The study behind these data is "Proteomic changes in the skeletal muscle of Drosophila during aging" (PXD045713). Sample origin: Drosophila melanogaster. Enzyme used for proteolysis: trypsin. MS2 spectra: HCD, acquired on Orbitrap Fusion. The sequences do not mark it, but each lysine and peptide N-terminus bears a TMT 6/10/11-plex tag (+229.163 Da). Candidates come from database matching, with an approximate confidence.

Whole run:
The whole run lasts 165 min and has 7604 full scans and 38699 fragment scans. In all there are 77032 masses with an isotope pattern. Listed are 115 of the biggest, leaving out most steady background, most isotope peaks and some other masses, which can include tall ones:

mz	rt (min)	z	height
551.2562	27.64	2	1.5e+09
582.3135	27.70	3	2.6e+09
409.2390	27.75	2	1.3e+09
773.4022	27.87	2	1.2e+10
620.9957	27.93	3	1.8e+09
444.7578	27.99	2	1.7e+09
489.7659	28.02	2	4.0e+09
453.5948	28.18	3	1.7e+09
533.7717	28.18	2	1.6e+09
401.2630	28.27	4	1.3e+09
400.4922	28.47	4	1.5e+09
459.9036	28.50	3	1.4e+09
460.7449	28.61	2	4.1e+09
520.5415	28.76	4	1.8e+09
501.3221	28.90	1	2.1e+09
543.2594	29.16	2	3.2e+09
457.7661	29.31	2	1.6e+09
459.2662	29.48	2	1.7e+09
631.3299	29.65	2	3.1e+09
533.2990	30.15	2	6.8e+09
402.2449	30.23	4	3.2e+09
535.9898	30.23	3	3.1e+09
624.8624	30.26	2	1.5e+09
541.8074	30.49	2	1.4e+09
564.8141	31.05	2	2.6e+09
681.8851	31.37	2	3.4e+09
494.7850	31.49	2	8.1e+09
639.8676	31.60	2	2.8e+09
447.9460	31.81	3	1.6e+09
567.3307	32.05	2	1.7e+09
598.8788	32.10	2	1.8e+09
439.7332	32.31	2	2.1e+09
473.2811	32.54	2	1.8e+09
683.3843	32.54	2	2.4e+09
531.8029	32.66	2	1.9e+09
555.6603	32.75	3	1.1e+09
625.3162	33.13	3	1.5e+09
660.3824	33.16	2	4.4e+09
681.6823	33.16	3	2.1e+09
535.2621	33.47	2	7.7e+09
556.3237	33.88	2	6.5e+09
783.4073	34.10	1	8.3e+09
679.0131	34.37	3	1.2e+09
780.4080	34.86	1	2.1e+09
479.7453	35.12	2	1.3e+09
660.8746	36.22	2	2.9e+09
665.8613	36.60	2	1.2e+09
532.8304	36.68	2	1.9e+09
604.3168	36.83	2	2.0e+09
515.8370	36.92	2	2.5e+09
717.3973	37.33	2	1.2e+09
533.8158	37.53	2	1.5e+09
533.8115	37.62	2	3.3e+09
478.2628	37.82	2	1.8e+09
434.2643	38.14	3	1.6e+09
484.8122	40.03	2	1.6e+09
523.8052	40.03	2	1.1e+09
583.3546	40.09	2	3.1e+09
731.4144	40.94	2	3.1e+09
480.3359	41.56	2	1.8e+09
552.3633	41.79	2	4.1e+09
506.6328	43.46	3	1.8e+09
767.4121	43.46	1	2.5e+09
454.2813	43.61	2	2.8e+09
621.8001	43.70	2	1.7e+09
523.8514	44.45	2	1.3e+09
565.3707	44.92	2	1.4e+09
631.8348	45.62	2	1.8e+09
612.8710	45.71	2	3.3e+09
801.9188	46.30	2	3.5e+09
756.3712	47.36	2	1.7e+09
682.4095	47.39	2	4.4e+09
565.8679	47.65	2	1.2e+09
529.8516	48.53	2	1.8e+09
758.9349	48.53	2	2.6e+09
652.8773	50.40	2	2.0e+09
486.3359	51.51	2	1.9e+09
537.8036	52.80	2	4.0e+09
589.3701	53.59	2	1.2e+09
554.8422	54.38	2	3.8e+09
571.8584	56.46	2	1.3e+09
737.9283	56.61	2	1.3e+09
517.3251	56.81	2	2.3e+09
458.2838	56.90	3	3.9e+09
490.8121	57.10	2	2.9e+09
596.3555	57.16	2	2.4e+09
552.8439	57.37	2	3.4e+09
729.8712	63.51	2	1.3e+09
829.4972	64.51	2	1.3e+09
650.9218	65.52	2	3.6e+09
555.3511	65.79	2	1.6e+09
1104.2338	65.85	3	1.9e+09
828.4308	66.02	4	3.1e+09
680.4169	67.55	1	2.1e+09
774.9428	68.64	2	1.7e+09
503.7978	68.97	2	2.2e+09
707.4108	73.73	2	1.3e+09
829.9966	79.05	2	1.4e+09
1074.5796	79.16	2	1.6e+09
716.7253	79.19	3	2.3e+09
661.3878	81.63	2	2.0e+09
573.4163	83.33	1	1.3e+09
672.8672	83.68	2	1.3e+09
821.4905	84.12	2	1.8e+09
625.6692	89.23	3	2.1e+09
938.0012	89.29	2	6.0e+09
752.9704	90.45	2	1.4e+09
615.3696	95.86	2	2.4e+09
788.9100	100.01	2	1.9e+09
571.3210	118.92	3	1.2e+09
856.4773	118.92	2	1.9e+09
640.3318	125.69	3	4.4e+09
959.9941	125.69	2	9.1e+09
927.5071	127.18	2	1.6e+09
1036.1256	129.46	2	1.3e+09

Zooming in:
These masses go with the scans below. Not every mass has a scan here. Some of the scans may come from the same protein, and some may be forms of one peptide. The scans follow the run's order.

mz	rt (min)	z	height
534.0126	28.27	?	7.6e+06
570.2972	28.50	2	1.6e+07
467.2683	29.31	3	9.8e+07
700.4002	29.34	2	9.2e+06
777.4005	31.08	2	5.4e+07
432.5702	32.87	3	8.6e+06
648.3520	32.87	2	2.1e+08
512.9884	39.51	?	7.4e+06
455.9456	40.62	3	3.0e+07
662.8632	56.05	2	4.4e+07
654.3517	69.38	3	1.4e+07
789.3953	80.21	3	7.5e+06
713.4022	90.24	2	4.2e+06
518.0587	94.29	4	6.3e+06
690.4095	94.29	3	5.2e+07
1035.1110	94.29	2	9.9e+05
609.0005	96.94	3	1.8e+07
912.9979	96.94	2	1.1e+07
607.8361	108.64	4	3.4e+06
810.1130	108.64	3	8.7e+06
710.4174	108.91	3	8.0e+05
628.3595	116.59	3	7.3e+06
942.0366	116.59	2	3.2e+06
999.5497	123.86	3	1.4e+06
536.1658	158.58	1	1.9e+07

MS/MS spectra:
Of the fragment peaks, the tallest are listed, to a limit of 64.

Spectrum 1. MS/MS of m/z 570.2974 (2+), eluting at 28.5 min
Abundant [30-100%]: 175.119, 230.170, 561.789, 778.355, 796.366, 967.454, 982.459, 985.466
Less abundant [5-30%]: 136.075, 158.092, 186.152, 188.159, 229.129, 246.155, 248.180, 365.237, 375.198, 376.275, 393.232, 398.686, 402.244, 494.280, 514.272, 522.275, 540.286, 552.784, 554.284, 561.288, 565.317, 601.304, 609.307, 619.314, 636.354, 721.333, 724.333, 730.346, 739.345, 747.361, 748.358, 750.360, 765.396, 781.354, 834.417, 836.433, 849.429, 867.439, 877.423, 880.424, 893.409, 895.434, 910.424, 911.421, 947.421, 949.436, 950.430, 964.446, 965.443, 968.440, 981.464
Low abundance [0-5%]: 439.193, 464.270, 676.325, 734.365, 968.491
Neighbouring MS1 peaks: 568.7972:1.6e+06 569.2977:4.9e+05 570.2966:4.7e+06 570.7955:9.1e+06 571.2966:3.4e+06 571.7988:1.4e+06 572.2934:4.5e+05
Ions assigned:
ion	m/z
precursor-NH3++	561.789
y1	175.119
whole tag	230.170
b1	393.232
y1-NH3	158.092
b5	765.396
a1	365.237
b4	636.354
y3	375.198
y7	747.361
b3	565.317
b6	836.433
imm Y	136.075
precursor-H2O++	561.288
b2	464.270
y6	676.325
Candidates:
  YATAEAER: confident

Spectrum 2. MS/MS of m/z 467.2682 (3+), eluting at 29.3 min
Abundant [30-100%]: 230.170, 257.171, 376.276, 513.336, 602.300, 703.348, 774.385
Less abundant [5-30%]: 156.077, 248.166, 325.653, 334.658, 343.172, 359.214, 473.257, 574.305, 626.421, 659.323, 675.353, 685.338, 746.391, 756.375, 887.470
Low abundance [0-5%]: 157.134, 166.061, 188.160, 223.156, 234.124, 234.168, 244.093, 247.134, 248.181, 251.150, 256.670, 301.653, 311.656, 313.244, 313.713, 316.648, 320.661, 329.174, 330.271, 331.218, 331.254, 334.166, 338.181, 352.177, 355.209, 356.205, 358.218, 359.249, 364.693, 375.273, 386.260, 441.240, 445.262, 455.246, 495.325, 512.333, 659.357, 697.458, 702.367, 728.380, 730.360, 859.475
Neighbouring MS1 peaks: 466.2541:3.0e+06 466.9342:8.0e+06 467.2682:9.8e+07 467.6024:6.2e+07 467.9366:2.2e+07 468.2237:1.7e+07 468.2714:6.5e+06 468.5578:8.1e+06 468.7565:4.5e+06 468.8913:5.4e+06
Ions assigned:
ion	m/z
y1	376.276
y2++	257.171
y2	513.336
whole tag	230.170
b4	703.348
b5	774.385
b3	602.300
b2	473.257
b4-H2O	685.338
a5	746.391
b1	359.214
a3	574.305
a4	675.353
y3	626.421
b5-H2O	756.375
b6	887.470
y4	697.458
y3++	313.713
a1	331.218
y2-H2O	495.325
a2	445.262
int(IH)	251.150
a6	859.475
y1-NH3	359.249
int(NE)	244.093
int(IH-CO)	223.156
b2-H2O	455.246
Candidates:
  ENETAIHK: confident

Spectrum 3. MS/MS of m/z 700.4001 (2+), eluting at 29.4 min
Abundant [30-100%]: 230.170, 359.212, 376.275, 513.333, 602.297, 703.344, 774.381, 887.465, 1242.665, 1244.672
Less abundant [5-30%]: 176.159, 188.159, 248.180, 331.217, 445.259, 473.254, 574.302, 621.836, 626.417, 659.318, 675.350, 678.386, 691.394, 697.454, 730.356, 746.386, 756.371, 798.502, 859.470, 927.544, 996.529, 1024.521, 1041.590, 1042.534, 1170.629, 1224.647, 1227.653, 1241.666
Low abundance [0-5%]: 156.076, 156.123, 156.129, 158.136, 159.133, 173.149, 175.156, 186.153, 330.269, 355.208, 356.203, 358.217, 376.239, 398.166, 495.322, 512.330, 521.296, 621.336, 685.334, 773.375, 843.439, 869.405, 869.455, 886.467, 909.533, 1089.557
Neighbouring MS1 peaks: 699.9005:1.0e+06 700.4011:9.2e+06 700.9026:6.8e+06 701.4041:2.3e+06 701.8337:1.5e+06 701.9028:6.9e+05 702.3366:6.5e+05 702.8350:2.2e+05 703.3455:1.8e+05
The same neutral mass as scan 2, in a different charge state and at about the same time. The peaks in common include that scan's b3, b4, b5, b6, y1, y2, y3 and y4.
Ions assigned:
ion	m/z
b5	774.381
y2	513.333
whole tag	230.170
b6	887.465
y1	376.275
b4	703.344
b3	602.297
b1	359.212
y3	626.417
b7	1024.521
y5	798.502
y4	697.454
a3	574.302
y7	1041.590
a5	746.386
a1	331.217
b2	473.254
precursor-H2O++	691.394
a6	859.470
b5-H2O	756.371
a4	675.350
y6	927.544
a7	996.529
a2	445.259
b4-H2O	685.334
y6-H2O	909.533
b6-H2O	869.455
y2-H2O	495.322
y7++	521.296
Candidates:
  ENETAIHK: confident

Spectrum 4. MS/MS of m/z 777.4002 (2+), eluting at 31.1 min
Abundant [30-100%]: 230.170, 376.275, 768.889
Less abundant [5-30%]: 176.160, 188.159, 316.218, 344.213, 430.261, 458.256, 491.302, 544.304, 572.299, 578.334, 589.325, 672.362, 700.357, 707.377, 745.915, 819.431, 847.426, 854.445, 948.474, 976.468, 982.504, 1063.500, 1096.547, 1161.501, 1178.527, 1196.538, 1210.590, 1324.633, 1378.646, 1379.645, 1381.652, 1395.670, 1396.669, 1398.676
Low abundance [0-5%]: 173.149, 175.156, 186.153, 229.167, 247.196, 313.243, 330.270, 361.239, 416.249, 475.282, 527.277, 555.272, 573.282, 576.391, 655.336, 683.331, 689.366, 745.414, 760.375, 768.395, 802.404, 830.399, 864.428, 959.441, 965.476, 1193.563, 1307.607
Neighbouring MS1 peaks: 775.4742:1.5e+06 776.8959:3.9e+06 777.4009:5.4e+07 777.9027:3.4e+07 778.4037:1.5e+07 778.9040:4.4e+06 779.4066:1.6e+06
Ions assigned:
ion	m/z
whole tag	230.170
y1	376.275
precursor-NH3++	768.889
y3	578.334
b4	700.357
b1	344.213
b3	572.299
y5	854.445
b8	1178.527
y4	707.377
b2	458.256
b6	976.468
a4	672.362
b5	847.426
y2	491.302
a1	316.218
a3	544.304
a5	819.431
a2	430.261
b8-NH3	1161.501
y7	1096.547
y6	982.504
a6	948.474
y8	1210.590
b7	1063.500
b4-NH3	683.331
b6-NH3	959.441
y6-NH3	965.476
y4-H2O	689.366
precursor-H2O++	768.395
b5-NH3	830.399
b3-NH3	555.272
y8-NH3	1193.563
Candidates:
  NNNQFESDK: confident

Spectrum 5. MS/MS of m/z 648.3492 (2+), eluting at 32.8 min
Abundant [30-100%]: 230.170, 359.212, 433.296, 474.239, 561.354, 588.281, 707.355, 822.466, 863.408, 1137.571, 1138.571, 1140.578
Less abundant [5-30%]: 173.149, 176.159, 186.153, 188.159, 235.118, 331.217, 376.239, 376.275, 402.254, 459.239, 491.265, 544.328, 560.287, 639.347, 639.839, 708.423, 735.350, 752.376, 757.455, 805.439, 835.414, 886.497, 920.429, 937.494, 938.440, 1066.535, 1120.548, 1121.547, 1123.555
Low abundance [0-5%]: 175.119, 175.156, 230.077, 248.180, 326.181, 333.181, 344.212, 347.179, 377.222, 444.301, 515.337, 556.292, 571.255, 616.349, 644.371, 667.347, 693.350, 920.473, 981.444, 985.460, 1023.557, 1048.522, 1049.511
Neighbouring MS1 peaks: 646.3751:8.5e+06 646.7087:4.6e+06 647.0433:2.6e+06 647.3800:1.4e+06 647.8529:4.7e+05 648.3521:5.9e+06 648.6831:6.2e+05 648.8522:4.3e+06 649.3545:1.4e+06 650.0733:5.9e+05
Ions assigned:
ion	m/z
whole tag	230.170
b2	474.239
y2	433.296
y5	822.466
b3	588.281
b5	863.408
a4	707.355
y3	561.354
b1	359.212
b4	735.350
precursor-NH3++	639.839
a1	331.217
y6	937.494
y4	708.423
y1	376.275
a5	835.414
b6	920.429
precursor-H2O++	639.347
y3-NH3	544.328
y5-NH3	805.439
a3	560.287
b3-NH3	571.255
int(DN)	230.077
y6-NH3	920.473
Candidates:
  EDNFQGK: probable

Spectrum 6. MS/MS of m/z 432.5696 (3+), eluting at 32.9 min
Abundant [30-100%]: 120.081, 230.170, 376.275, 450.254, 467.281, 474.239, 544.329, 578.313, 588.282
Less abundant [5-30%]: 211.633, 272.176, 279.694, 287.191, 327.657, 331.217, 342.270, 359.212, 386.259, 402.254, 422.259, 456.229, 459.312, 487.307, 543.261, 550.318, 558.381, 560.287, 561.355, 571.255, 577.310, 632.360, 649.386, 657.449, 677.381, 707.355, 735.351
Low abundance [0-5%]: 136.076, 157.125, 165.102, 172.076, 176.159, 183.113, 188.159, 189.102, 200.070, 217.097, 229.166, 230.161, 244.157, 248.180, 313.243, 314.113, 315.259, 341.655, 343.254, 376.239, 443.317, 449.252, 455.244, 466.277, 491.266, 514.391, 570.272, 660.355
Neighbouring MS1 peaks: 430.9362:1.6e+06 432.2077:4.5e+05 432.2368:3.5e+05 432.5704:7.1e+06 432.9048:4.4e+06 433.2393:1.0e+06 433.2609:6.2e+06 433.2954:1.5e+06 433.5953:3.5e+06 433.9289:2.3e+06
Same neutral mass as scan 5, in a different charge state and at about the same time. The peaks in common include that scan's b1, b2, b3, b4, y1 and y3.
Ions assigned:
ion	m/z
b3	588.282
imm F	120.081
b2	474.239
whole tag	230.170
y3-NH3	544.329
y1	376.275
a3	560.287
b1	359.212
y3	561.355
a4	707.355
b4	735.351
a1	331.217
b3-NH3	571.255
b2-H2O	456.229
b3-H2O	570.272
Candidates:
  EDNFQGK: probable

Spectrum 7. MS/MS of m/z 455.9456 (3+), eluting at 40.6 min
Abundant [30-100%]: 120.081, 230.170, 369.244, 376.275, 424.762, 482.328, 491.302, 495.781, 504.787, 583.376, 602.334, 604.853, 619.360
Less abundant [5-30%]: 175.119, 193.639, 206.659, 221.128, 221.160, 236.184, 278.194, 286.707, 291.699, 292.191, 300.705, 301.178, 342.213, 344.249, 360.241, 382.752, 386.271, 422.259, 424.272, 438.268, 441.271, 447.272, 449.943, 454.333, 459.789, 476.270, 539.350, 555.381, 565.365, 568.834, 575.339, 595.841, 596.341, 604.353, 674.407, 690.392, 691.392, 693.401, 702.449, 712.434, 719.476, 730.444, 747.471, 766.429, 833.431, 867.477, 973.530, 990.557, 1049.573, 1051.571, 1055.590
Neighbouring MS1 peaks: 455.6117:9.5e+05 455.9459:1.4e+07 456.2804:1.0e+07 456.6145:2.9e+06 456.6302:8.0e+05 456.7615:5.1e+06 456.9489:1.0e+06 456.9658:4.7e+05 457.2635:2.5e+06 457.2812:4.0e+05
Ions assigned:
ion	m/z
y1	376.275
b3-NH3	583.376
imm F	120.081
y2	491.302
whole tag	230.170
y3-NH3	602.334
b6++	495.781
b2-NH3	482.328
y3	619.360
b4-NH3	730.444
b1++	193.639
y4	766.429
b5++	438.268
b4	747.471
b6	990.557
b1	386.271
a4	719.476
b3-H2O++	291.699
y5	867.477
b3++	300.705
y3-H2O++	301.178
b3-NH3++	292.191
b6-NH3	973.530
precursor-H2O+++	449.943
Candidates:
  RLTFQDK: confident

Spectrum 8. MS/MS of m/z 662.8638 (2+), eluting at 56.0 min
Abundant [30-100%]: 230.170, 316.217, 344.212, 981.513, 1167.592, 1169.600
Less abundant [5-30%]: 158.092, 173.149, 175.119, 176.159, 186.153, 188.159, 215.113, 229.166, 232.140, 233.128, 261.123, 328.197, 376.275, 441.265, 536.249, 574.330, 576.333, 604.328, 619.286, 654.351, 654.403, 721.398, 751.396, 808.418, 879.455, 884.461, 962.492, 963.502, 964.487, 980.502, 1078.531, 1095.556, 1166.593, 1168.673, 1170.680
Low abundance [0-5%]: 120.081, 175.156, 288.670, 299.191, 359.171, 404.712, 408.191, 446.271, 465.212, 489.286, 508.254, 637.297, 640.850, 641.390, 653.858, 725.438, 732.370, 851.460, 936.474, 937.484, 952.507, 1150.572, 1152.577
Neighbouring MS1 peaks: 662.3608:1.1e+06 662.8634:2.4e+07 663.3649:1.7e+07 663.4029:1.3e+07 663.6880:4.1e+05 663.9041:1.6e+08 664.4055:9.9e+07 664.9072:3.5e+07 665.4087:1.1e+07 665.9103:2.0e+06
Ions assigned:
ion	m/z
y9	981.513
whole tag	230.170
b1	344.212
a1	316.217
y1	175.119
y7	721.398
b3	604.328
b6	879.455
b5	808.418
b7	980.502
y6	574.330
y8	884.461
b4	751.396
precursor-NH3++	654.351
int(PY-CO)	233.128
int(PY)	261.123
y2-NH3	215.113
y1-NH3	158.092
y9-H2O	963.502
a3	576.333
b7-H2O	962.492
b2	441.265
y9-NH3	964.487
y2	232.140
int(PYFGA)	536.249
y3-NH3	328.197
a6	851.460
int(PYFGAT)	637.297
int(PYF)	408.191
y4	446.271
precursor-H2O++	653.858
a7	952.507
imm F	120.081
int(PYFG)	465.212
Candidates:
  NPYFGATIGR: confident

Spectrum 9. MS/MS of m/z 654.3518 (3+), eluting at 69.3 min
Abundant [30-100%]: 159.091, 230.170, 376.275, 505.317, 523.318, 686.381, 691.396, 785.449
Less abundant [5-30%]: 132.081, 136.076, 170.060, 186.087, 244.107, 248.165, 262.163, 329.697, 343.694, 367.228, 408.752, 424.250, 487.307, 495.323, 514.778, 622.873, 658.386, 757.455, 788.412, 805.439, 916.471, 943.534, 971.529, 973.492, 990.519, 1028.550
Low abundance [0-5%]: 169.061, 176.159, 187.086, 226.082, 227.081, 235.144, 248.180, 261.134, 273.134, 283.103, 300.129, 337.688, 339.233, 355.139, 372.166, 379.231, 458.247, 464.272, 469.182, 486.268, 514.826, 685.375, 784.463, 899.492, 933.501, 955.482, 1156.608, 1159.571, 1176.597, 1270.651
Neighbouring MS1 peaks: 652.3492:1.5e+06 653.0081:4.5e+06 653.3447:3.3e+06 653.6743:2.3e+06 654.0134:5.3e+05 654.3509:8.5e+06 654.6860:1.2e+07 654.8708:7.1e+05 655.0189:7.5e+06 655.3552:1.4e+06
Ions assigned:
ion	m/z
b4	686.381
b3	523.318
y2	505.317
b5	785.449
imm W	159.091
y1	376.275
whole tag	230.170
y3	691.396
y4	805.439
b2	424.250
a5	757.455
imm Y	136.076
a4	658.386
b1	367.228
b7++	514.778
a3	495.323
b4++	343.694
y6	990.519
y2-H2O	487.307
y6-NH3	973.492
y4-NH3	788.412
b7	1028.550
b6	971.529
int(WG)	244.107
y5-NH3	916.471
int(GQ)	186.087
a6	943.534
b3++	262.163
b6++	486.268
y5	933.501
a1	339.233
int(WGQ)	372.166
y3-NH3++	337.688
y7-NH3	1159.571
y7	1176.597
b8	1156.608
b9	1270.651
y5-H2O++	458.247
int(GQN)	300.129
Candidates:
  HGVYVWGQNWEK: confident

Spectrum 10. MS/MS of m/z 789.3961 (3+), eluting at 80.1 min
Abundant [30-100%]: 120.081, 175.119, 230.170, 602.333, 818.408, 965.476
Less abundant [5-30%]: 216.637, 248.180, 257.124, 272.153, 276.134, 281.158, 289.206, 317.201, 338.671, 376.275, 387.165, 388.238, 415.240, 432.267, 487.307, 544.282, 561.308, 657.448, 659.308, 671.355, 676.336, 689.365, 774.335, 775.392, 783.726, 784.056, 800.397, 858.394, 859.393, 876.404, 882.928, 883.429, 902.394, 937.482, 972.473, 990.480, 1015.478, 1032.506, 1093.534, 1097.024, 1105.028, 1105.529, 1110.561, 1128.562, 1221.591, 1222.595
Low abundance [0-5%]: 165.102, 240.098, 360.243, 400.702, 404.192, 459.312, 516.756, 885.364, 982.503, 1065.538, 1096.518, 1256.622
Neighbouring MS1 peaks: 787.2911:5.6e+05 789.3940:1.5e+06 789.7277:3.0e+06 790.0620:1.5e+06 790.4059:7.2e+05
Ions assigned:
ion	m/z
b6	818.408
b4	602.333
imm F	120.081
whole tag	230.170
y1	175.119
b7	965.476
b5	689.365
y4++	281.158
y5++	338.671
b8	1093.534
y14++ 13C	883.429
b3	487.307
y8-NH3	1015.478
b2	388.238
y7-NH3	902.394
int(FQ)	276.134
b9 13C	1222.595
b1	317.201
y5	676.336
y14++	882.928
b9	1221.591
precursor-NH3+++ 13C	784.056
y3++	216.637
b5-H2O	671.355
y5-NH3	659.308
y4-NH3	544.282
y6-NH3	774.335
y4	561.308
a7	937.482
b6-H2O	800.397
y9-NH3	1128.562
y4-H2O++	272.153
precursor-NH3+++	783.726
a1	289.206
y3-NH3	415.240
y3	432.267
int(QQ)	257.124
y8	1032.506
a3	459.312
int(FQQ)	404.192
a2	360.243
y10-NH3	1256.622
y8++	516.756
a8	1065.538
Candidates:
  SAVDSEFQQILQDDETRR: confident

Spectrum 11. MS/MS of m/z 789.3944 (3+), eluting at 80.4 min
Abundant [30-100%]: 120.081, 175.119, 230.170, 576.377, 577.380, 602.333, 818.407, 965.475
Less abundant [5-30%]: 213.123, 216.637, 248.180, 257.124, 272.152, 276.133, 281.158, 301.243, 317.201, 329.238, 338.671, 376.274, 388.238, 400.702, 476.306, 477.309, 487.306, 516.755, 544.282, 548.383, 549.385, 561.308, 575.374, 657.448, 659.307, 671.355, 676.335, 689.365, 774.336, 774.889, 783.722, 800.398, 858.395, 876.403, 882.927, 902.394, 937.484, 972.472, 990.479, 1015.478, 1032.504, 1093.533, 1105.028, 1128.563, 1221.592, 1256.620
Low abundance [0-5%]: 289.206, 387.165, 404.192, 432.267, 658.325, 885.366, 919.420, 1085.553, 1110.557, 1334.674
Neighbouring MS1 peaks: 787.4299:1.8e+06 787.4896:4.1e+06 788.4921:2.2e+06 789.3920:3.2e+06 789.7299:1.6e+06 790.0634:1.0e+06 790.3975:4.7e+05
Same precursor as scan 10 and at about the same time. The peaks in common include that scan's y3++, y4, y4++, y5, y5++, y8, y8++ and y14++.
Ions assigned:
ion	m/z
b6	818.407
b4	602.333
whole tag	230.170
imm F	120.081
y1	175.119
b7	965.475
y5++	338.671
b8	1093.533
b5	689.365
y4++	281.158
y14++	882.927
b3	487.306
y8-NH3	1015.478
y7-NH3	902.394
b2	388.238
int(FQ)	276.133
b9	1221.592
y5	676.335
y6-NH3	774.336
b6-H2O	800.398
y3++	216.637
b1	317.201
y4	561.308
a7	937.484
y12++	774.889
y9-NH3	1128.563
y5-NH3	659.307
b5-H2O	671.355
y4-NH3	544.282
y8	1032.504
int(QQ)	257.124
y8++	516.755
y10-NH3	1256.620
y4-H2O++	272.152
precursor-NH3+++	783.722
y3	432.267
y5-H2O	658.325
b10	1334.674
y7	919.420
int(FQQ)	404.192
a1	289.206
Candidates:
  SAVDSEFQQILQDDETRR: confident

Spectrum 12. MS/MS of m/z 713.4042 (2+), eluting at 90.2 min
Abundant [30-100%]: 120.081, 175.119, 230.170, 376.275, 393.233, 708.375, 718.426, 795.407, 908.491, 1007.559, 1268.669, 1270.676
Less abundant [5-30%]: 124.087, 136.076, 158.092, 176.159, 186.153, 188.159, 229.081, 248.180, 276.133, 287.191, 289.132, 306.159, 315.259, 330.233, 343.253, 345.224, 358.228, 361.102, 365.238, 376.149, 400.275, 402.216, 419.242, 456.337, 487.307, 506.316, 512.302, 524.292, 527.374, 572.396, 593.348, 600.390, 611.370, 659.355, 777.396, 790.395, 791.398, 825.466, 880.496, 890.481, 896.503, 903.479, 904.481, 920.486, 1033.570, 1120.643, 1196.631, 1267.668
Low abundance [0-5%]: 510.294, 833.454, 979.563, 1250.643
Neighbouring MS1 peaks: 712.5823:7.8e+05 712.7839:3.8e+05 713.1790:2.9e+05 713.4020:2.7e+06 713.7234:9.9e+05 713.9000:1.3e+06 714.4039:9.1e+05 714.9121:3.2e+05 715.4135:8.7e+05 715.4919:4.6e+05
Ions assigned:
ion	m/z
whole tag	230.170
y6	718.426
b6	908.491
y1	175.119
b7	1007.559
b5	795.407
b4	708.375
b1	393.233
y9	1033.570
y8	920.486
a1	365.238
y2-NH3	289.132
b2	506.316
b8	1120.643
a6	880.496
b5-H2O	777.396
y1-NH3	158.092
b6-H2O	890.481
y3-NH3	402.216
b3	593.348
y2	306.159
imm Y	136.076
y3	419.242
a7	979.563
y7	833.454
Candidates:
  YLSDSLVIMR: confident

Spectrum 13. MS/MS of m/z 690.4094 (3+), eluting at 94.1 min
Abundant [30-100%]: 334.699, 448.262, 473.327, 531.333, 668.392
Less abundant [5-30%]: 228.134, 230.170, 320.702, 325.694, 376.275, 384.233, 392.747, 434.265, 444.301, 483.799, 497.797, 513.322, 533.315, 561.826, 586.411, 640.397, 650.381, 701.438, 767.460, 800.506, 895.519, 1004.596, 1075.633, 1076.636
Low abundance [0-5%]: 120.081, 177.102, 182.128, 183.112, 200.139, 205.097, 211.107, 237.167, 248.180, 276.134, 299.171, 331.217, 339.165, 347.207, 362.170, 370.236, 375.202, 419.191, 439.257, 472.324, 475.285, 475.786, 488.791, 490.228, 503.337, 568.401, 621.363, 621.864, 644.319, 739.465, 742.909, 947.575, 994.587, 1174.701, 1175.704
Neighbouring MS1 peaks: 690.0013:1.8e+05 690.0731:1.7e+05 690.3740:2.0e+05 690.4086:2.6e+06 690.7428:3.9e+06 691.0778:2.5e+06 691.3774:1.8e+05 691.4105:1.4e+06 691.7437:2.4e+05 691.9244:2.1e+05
Ions assigned:
ion	m/z
y2	473.327
b6++	448.262
b4++	334.699
b4	668.392
b3	531.333
y3	586.411
b5++	384.233
b5	767.460
y1	376.275
y4	701.438
b7++	497.797
whole tag	230.170
b9++	561.826
y5	800.506
a4	640.397
y7	1004.596
b4-H2O++	325.694
int(VQ)	228.134
b8++	533.315
b2	444.301
y8 13C	1076.636
y8	1075.633
b3-H2O	513.322
b6	895.519
b4-H2O	650.381
imm F	120.081
b1	331.217
a5	739.465
int(VQ-CO)	200.139
y6	947.575
y3-H2O	568.401
int(FVD)	362.170
y2++	237.167
int(AGF)	276.134
b6-H2O++	439.257
b7	994.587
y9 13C	1175.704
y9	1174.701
int(GFVD)	419.191
a3	503.337
int(GF-CO)	177.102
int(GF)	205.097
int(VAGF)	375.202
b7-H2O++	488.791
int(QVA)	299.171
Candidates:
  TLSHVQVAGFVDLPK: confident

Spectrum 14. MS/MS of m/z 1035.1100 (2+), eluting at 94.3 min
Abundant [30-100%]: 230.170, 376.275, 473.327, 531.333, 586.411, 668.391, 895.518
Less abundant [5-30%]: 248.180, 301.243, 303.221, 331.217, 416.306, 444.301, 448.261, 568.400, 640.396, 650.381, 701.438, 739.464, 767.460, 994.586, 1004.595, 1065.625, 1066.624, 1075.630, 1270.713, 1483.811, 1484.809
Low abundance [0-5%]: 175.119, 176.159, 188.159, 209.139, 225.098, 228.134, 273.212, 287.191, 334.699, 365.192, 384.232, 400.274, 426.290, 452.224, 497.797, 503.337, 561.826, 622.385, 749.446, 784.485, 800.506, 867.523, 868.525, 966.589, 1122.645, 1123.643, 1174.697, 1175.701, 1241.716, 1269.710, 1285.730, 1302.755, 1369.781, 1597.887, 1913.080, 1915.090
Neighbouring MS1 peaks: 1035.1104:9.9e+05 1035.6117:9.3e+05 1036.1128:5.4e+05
The same neutral mass as scan 13, in a different charge state and at about the same time. The peaks in common include scan 13's y1, y2, y3, y4, y5, y7, y8 and y9.
Ions assigned:
ion	m/z
y2	473.327
whole tag	230.170
y3	586.411
b4	668.391
b6	895.518
y1	376.275
b3	531.333
b5	767.460
b2	444.301
a4	640.396
b1	331.217
b7	994.586
y4	701.438
b12	1483.811
b4-H2O	650.381
y8	1075.630
a5	739.464
y7	1004.595
b8 13C	1066.624
b8	1065.625
b10 13C	1270.713
a1	303.221
a2	416.306
y3-H2O	568.400
y10	1302.755
y10-NH3	1285.730
y5	800.506
a3	503.337
b9 13C	1123.643
y9 13C	1175.701
b10	1269.710
b9++	561.826
a10	1241.716
y9	1174.697
b7++	497.797
b9	1122.645
a6 13C	868.525
int(VQ)	228.134
a7	966.589
a6	867.523
int(SH)	225.098
int(SHVQ)	452.224
int(HVQ)	365.192
b2-H2O	426.290
b5-H2O	749.446
Candidates:
  TLSHVQVAGFVDLPK: confident

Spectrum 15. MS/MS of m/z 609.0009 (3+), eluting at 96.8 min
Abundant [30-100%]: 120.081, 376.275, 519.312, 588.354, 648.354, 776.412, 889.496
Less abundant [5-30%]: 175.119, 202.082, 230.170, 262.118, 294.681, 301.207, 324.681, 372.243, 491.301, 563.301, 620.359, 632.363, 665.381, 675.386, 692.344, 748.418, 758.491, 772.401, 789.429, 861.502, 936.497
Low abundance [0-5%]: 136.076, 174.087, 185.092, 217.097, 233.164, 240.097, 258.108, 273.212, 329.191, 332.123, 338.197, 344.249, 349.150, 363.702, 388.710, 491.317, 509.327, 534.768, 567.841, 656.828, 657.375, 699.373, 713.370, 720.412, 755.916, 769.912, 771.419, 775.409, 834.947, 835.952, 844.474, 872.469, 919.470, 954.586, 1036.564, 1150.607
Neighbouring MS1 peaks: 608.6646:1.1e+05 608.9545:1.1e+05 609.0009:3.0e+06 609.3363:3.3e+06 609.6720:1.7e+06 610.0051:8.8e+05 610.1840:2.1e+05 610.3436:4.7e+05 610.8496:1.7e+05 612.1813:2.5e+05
Ions assigned:
ion	m/z
b5	776.412
y3	588.354
b4	648.354
y1	376.275
b3	519.312
imm F	120.081
b6	889.496
y2	491.301
y4	675.386
whole tag	230.170
b2	372.243
y5	789.429
y3++	294.681
a5	748.418
y5-NH3	772.401
b1	301.207
a4	620.359
a6	861.502
y6	936.497
int(NS)	202.082
int(FN)	262.118
b7	1036.564
y6-NH3	919.470
y5-H2O	771.419
int(EQ-H2O)	240.097
a3	491.317
y4-H2O	657.375
b8	1150.607
y4-H2O++	329.191
a1	273.212
a2	344.249
int(NS-CO)	174.087
int(FNS)	349.150
y4++	338.197
int(EQ)	258.108
int(SP)	185.092
b6-NH3	872.469
Candidates:
  AAFEQLFNSPDK: confident

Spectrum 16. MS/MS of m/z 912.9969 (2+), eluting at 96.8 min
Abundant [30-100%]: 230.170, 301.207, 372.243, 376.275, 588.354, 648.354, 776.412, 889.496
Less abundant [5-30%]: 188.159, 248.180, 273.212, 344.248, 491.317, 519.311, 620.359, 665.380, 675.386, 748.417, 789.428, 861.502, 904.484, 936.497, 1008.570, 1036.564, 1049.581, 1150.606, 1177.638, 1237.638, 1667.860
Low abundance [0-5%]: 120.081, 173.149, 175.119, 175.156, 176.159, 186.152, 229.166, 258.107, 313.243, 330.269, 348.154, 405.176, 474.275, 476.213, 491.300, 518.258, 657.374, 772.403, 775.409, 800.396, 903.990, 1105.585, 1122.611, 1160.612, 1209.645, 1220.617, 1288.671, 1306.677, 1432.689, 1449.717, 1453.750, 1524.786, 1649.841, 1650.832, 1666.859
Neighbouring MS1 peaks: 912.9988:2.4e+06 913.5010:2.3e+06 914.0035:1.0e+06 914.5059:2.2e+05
Same neutral mass as scan 15, in a different charge state and at about the same time. The peaks in common include scan 15's b7, b8, y1, y2, y3, y4, y5 and y6.
Ions assigned:
ion	m/z
whole tag	230.170
y1	376.275
b5	776.412
y3	588.354
b4	648.354
b2	372.243
b6	889.496
b1	301.207
y4	675.386
b3	519.311
y6	936.497
y5	789.428
b7	1036.564
a1	273.212
b8	1150.606
a5	748.417
a4	620.359
y7	1049.581
a2	344.248
a3	491.317
precursor-NH3++	904.484
b9	1237.638
a6	861.502
a7	1008.570
y8	1177.638
y5-NH3	772.403
b11	1449.717
imm F	120.081
y9	1306.677
y8-NH3	1160.612
a9	1209.645
int(EQ)	258.107
y10	1453.750
y11	1524.786
y2	491.300
a8	1122.611
int(FEQ)	405.176
y4-H2O	657.374
int(FEQL)	518.258
int(AFEQ)	476.213
precursor-H2O++	903.990
b11-NH3	1432.689
y2-NH3	474.275
b9-NH3	1220.617
int(AFE)	348.154
y9-H2O	1288.671
Candidates:
  AAFEQLFNSPDK: confident

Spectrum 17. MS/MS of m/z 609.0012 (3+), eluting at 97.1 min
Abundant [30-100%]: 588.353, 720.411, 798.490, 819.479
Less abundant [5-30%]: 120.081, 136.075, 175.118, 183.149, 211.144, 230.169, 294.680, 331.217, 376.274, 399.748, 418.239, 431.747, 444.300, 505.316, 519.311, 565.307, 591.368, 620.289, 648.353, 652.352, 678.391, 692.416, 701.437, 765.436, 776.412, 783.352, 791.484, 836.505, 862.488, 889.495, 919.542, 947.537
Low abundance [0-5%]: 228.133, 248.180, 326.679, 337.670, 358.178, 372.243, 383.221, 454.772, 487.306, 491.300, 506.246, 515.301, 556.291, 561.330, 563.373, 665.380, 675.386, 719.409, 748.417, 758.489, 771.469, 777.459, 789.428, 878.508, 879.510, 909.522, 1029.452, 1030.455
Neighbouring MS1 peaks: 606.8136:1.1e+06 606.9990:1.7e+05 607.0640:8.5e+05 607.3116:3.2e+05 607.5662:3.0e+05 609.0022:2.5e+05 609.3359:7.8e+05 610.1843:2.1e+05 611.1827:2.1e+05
The same precursor as scan 15 and at about the same time. Shared peaks include scan 15's b5, b6, y1, y2, y3, y3++, y4 and y5.
Ions assigned:
ion	m/z
y3	588.353
y1	376.274
b5	776.412
whole tag	230.169
imm F	120.081
b4	648.353
y3++	294.680
b3	519.311
b6	889.495
y2	491.300
b2	372.243
y4	675.386
y5	789.428
a5	748.417
Candidates:
  AAFEQLFNSPDK: confident

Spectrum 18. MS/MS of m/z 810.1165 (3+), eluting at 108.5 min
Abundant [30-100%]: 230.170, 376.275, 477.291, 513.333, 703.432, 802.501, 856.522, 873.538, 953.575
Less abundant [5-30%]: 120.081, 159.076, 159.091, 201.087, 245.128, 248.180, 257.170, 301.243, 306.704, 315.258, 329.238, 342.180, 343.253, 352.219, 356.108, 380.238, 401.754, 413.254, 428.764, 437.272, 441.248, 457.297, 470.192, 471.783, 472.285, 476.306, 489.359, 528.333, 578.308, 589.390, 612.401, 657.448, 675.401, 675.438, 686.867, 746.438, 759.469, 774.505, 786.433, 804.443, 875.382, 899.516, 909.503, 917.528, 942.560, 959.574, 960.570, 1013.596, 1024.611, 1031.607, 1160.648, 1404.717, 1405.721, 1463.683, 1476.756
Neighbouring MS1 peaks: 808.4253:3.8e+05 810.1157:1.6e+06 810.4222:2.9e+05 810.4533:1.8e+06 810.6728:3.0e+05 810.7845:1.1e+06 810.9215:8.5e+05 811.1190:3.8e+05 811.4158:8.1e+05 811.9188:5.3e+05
Ions assigned:
ion	m/z
b4	703.432
y2	513.333
y6++	477.291
y1	376.275
whole tag	230.170
y5	856.522
y6	953.575
b5	802.501
b6	873.538
y3	612.401
b2	476.306
b3	589.390
y5++	428.764
b7	960.570
b11 13C	1405.721
b1	329.238
b11	1404.717
y4	759.469
precursor-NH3+++	804.443
y2++	257.170
int(PPF)	342.180
int(PF)	245.128
imm F	120.081
b7-H2O	942.560
int(PPFV)	441.248
a1	301.243
a5	774.505
b8	1031.607
int(AE)	201.087
b9	1160.648
b8-H2O	1013.596
y7	1024.611
y3++	306.704
int(AS)	159.076
int(PPFVH)	578.308
y4++	380.238
a4	675.438
Candidates:
  VFLNVASAEEDAPPFVHK: confident

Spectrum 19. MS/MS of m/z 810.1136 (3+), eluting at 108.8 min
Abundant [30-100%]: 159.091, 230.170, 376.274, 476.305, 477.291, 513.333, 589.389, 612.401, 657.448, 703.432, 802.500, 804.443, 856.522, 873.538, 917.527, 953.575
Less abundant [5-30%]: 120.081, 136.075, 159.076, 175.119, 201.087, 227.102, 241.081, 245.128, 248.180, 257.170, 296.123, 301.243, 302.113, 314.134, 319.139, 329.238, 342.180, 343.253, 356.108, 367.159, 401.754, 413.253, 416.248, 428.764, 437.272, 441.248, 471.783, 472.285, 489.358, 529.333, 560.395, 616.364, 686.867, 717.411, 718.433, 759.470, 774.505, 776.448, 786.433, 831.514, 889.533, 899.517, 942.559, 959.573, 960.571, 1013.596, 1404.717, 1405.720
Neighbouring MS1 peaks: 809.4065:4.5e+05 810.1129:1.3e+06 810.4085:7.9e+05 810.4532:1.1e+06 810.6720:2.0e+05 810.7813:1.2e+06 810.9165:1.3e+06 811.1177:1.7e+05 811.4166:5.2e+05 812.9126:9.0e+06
Same precursor as scan 18 and at about the same time. The peaks in common include scan 18's y2, y2++, y3, y4, y5, y5++, y6 and y6++.
Ions assigned:
ion	m/z
b4	703.432
y2	513.333
y1	376.274
whole tag	230.170
y6++	477.291
y5	856.522
b5	802.500
y6	953.575
precursor-NH3+++	804.443
b6	873.538
b3	589.389
b2	476.305
y3	612.401
y5++	428.764
b7	960.571
b1	329.238
b11 13C	1405.720
b11	1404.717
y2++	257.170
y4	759.470
imm F	120.081
int(PF)	245.128
int(PPF)	342.180
b7-H2O	942.559
int(PPFV)	441.248
a5	774.505
a1	301.243
int(AS)	159.076
int(AE)	201.087
b8-H2O	1013.596
Candidates:
  VFLNVASAEEDAPPFVHK: confident

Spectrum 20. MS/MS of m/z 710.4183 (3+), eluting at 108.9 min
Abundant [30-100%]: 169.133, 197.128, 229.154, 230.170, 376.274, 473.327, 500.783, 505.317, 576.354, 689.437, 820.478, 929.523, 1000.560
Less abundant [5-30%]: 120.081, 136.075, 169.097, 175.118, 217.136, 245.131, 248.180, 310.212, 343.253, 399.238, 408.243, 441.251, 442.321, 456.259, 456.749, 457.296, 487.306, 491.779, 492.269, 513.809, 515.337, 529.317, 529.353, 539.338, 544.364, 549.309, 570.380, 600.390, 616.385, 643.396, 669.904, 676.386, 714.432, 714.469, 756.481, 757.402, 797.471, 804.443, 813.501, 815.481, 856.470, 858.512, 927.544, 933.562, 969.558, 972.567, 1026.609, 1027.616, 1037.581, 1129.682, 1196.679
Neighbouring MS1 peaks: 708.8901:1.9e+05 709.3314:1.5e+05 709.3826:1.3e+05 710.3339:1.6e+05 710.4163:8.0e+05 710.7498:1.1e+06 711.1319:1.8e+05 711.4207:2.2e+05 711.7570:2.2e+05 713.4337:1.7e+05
Ions assigned:
ion	m/z
y3	576.354
y1	376.274
b8	1000.560
whole tag	230.170
y4	689.437
y2	505.317
y5	820.478
int(PV)	197.128
int(PV-CO)	169.133
b7	929.523
b5	714.432
int(PVI)	310.212
b4	600.390
y6	933.562
b2	442.321
b1	343.253
y8	1129.682
b3	529.353
b6	815.481
b10	1196.679
int(IM-CO)	217.136
a8	972.567
b6-H2O	797.471
int(AP)	169.097
int(PVIM)	441.251
int(IM)	245.131
y2-H2O	487.306
Candidates:
  LVSANTNAPVIMIAEK: confident
Another precursor seems to contribute: DQGLNVLFNNAGIAPK, charge 3, m/z 710.41; its peaks: y2 473.327, y3 544.364, y5 714.469, b5 757.402, b6 856.470, b7 969.558

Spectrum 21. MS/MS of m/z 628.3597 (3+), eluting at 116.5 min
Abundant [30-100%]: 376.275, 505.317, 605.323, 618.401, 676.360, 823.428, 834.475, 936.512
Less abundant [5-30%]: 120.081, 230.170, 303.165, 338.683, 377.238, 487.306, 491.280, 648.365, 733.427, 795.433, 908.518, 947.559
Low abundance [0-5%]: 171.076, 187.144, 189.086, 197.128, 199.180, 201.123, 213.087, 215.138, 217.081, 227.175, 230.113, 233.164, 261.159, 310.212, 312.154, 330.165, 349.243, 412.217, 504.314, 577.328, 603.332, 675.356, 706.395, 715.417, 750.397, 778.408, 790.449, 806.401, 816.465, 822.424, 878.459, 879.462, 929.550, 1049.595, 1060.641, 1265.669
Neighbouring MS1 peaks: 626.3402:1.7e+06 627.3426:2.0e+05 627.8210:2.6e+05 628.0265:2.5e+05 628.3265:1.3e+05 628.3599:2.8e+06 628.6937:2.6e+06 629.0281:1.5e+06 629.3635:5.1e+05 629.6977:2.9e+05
Ions assigned:
ion	m/z
b5	823.428
b4	676.360
y2	505.317
b6	936.512
y1	376.275
b3	605.323
y5	834.475
y3	618.401
imm F	120.081
y4	733.427
a5	795.433
whole tag	230.170
a4	648.365
y6	947.559
b2	491.280
y2-H2O	487.306
b1	377.238
a6	908.518
int(IT)	215.138
int(TD)	217.081
b9	1265.669
a3	577.328
int(ITD-H2O)	312.154
b7	1049.595
int(II-CO)	199.180
int(ITD)	330.165
y5-H2O	816.465
b5-NH3	806.401
int(IT-CO)	187.144
int(II)	227.175
int(IT-H2O)	197.128
y7	1060.641
y6-H2O	929.550
y4-H2O	715.417
int(TD-CO)	189.086
a1	349.243
int(FI-CO)	233.164
int(FI)	261.159
Candidates:
  FNNAFIITDIEK: confident

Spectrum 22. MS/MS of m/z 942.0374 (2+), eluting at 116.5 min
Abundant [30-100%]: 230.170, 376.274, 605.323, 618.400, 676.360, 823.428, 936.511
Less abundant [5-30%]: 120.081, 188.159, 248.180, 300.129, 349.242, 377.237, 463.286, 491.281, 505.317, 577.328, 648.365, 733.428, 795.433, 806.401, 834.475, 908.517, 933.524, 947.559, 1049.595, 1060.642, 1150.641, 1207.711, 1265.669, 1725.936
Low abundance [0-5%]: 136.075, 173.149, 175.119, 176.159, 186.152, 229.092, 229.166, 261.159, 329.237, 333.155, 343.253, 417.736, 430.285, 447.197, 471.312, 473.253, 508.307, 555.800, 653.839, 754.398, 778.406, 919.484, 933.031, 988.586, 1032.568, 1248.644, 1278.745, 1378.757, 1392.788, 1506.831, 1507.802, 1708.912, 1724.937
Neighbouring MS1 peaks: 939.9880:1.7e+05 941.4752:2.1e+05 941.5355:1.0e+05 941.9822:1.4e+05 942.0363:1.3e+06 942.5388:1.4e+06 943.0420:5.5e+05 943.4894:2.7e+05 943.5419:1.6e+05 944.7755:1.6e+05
The same neutral mass as scan 21, at another charge and at about the same time. Recurring here: scan 21's b9, y1, y2, y3, y4, y5, y6 and y7.
Ions assigned:
ion	m/z
whole tag	230.170
b5	823.428
y1	376.274
b6	936.511
y3	618.400
b4	676.360
b3	605.323
y5	834.475
y6	947.559
y2	505.317
b9	1265.669
b7	1049.595
b1	377.237
a4	648.365
a5	795.433
b2	491.281
y7	1060.642
y8	1207.711
y4	733.428
a1	349.242
precursor-NH3++	933.524
a3	577.328
a6	908.517
imm F	120.081
int(NNA)	300.129
b8	1150.641
a2	463.286
b5-NH3	806.401
b6-NH3	919.484
y9	1278.745
b9-NH3	1248.644
b11	1507.802
y11	1506.831
b10	1378.757
b7-NH3	1032.568
int(NNAF)	447.197
precursor-H2O++	933.031
int(NN)	229.092
int(NAF)	333.155
y10	1392.788
int(FI)	261.159
Candidates:
  FNNAFIITDIEK: confident

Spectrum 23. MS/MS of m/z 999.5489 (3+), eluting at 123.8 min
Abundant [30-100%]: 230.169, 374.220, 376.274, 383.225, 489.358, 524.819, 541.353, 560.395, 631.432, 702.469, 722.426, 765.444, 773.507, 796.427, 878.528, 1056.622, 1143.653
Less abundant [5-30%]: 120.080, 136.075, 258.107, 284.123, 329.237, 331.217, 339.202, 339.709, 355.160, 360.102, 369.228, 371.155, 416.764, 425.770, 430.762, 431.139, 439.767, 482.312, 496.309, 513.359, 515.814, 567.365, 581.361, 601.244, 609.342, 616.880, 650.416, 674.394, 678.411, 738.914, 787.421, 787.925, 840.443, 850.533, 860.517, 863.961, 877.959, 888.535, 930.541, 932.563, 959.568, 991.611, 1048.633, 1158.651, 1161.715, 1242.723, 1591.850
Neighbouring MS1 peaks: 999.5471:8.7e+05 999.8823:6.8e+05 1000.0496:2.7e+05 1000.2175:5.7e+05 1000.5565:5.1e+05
Ions assigned:
ion	m/z
b8++	524.819
b5++	383.225
y1	376.274
b13++	796.427
y9	1056.622
y4	631.432
whole tag	230.169
y3	560.395
y10	1143.653
y2	489.358
b3	541.353
y6	773.507
y5	702.469
b5	765.444
b5-H2O++	374.220
b6	878.528
b6++	439.767
b4	678.411
b7	991.611
b6-H2O++	430.762
b4++	339.709
b8	1048.633
b7++	496.309
int(PAD)	284.123
b11++	674.394
b1	331.217
y7	888.535
b9++	581.361
b9	1161.715
int(PADA)	355.160
imm Y	136.075
b8-H2O++	515.814
b10++	616.880
y11	1242.723
y8	959.568
b13	1591.850
int(ADED)	431.139
b13-H2O++ 13C	787.925
a6	850.533
a4	650.416
b12++	738.914
b6-H2O	860.517
a3	513.359
int(SPAD)	371.155
int(ADA)	258.107
b14++	877.959
int(DED)	360.102
b13-H2O++	787.421
Candidates:
  TPLHSLLGIADEDYVSPADAAAALK: confident

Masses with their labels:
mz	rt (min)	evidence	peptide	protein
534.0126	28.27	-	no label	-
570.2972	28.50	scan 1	YATAEAER	anon-EST:Posey113
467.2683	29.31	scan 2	ENETAIHK	Karybeta3
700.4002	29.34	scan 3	ENETAIHK	Karybeta3
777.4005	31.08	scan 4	NNNQFESDK	l(3)72Dr
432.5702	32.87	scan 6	EDNFQGK	anon-EST:Posey113
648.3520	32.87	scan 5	EDNFQGK	anon-EST:Posey113
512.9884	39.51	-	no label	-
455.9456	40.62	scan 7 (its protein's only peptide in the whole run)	RLTFQDK	RpL5 (rests on one peptide)
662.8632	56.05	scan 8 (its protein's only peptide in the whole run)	NPYFGATIGR	Galactose mutarotase (C5WLR2) (rests on one peptide)
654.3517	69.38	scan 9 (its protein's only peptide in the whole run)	HGVYVWGQNWEK	CG11134 (rests on one peptide)
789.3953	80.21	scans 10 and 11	SAVDSEFQQILQDDETRR	Nrd1
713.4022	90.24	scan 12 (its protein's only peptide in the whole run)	YLSDSLVIMR	ldd (rests on one peptide)
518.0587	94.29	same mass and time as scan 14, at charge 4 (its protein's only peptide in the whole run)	TLSHVQVAGFVDLPK	CtsF (rests on one peptide)
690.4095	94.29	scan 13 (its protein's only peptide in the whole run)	TLSHVQVAGFVDLPK	CtsF (rests on one peptide)
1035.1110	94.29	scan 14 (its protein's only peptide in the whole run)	TLSHVQVAGFVDLPK	CtsF (rests on one peptide)
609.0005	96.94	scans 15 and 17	AAFEQLFNSPDK	l(3)72Dr
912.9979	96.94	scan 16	AAFEQLFNSPDK	l(3)72Dr
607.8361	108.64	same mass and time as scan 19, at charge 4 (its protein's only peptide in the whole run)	VFLNVASAEEDAPPFVHK	FI04003p (B9EQR0) (rests on one peptide)
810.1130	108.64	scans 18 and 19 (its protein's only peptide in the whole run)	VFLNVASAEEDAPPFVHK	FI04003p (B9EQR0) (rests on one peptide)
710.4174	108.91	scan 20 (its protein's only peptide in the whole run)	LVSANTNAPVIMIAEK	RE09982p (Q7YU28) (rests on one peptide)
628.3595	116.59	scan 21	FNNAFIITDIEK	Nrd1
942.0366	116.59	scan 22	FNNAFIITDIEK	Nrd1
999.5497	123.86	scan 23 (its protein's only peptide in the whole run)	TPLHSLLGIADEDYVSPADAAAALK	anon-EST:fe1H12 (rests on one peptide)
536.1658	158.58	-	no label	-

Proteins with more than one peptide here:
- Scans 1, 5 and 6: 2 peptides of LD13611p (anon-EST:Posey113, Q9W4R9). These scans cover residues 300-307 and 392-398 of its 436 residues.
- Scans 4, 15, 16 and 17: 2 peptides of folate gamma-glutamyl hydrolase (l(3)72Dr, Q9VV00). These scans cover residues 251-262 and 289-297 of its 345 residues.
- Scans 10, 11, 21 and 22: 2 peptides of RE02581p (Nrd1, Q5U158). These scans cover residues 234-251 and 1103-1114 of its 1147 residues.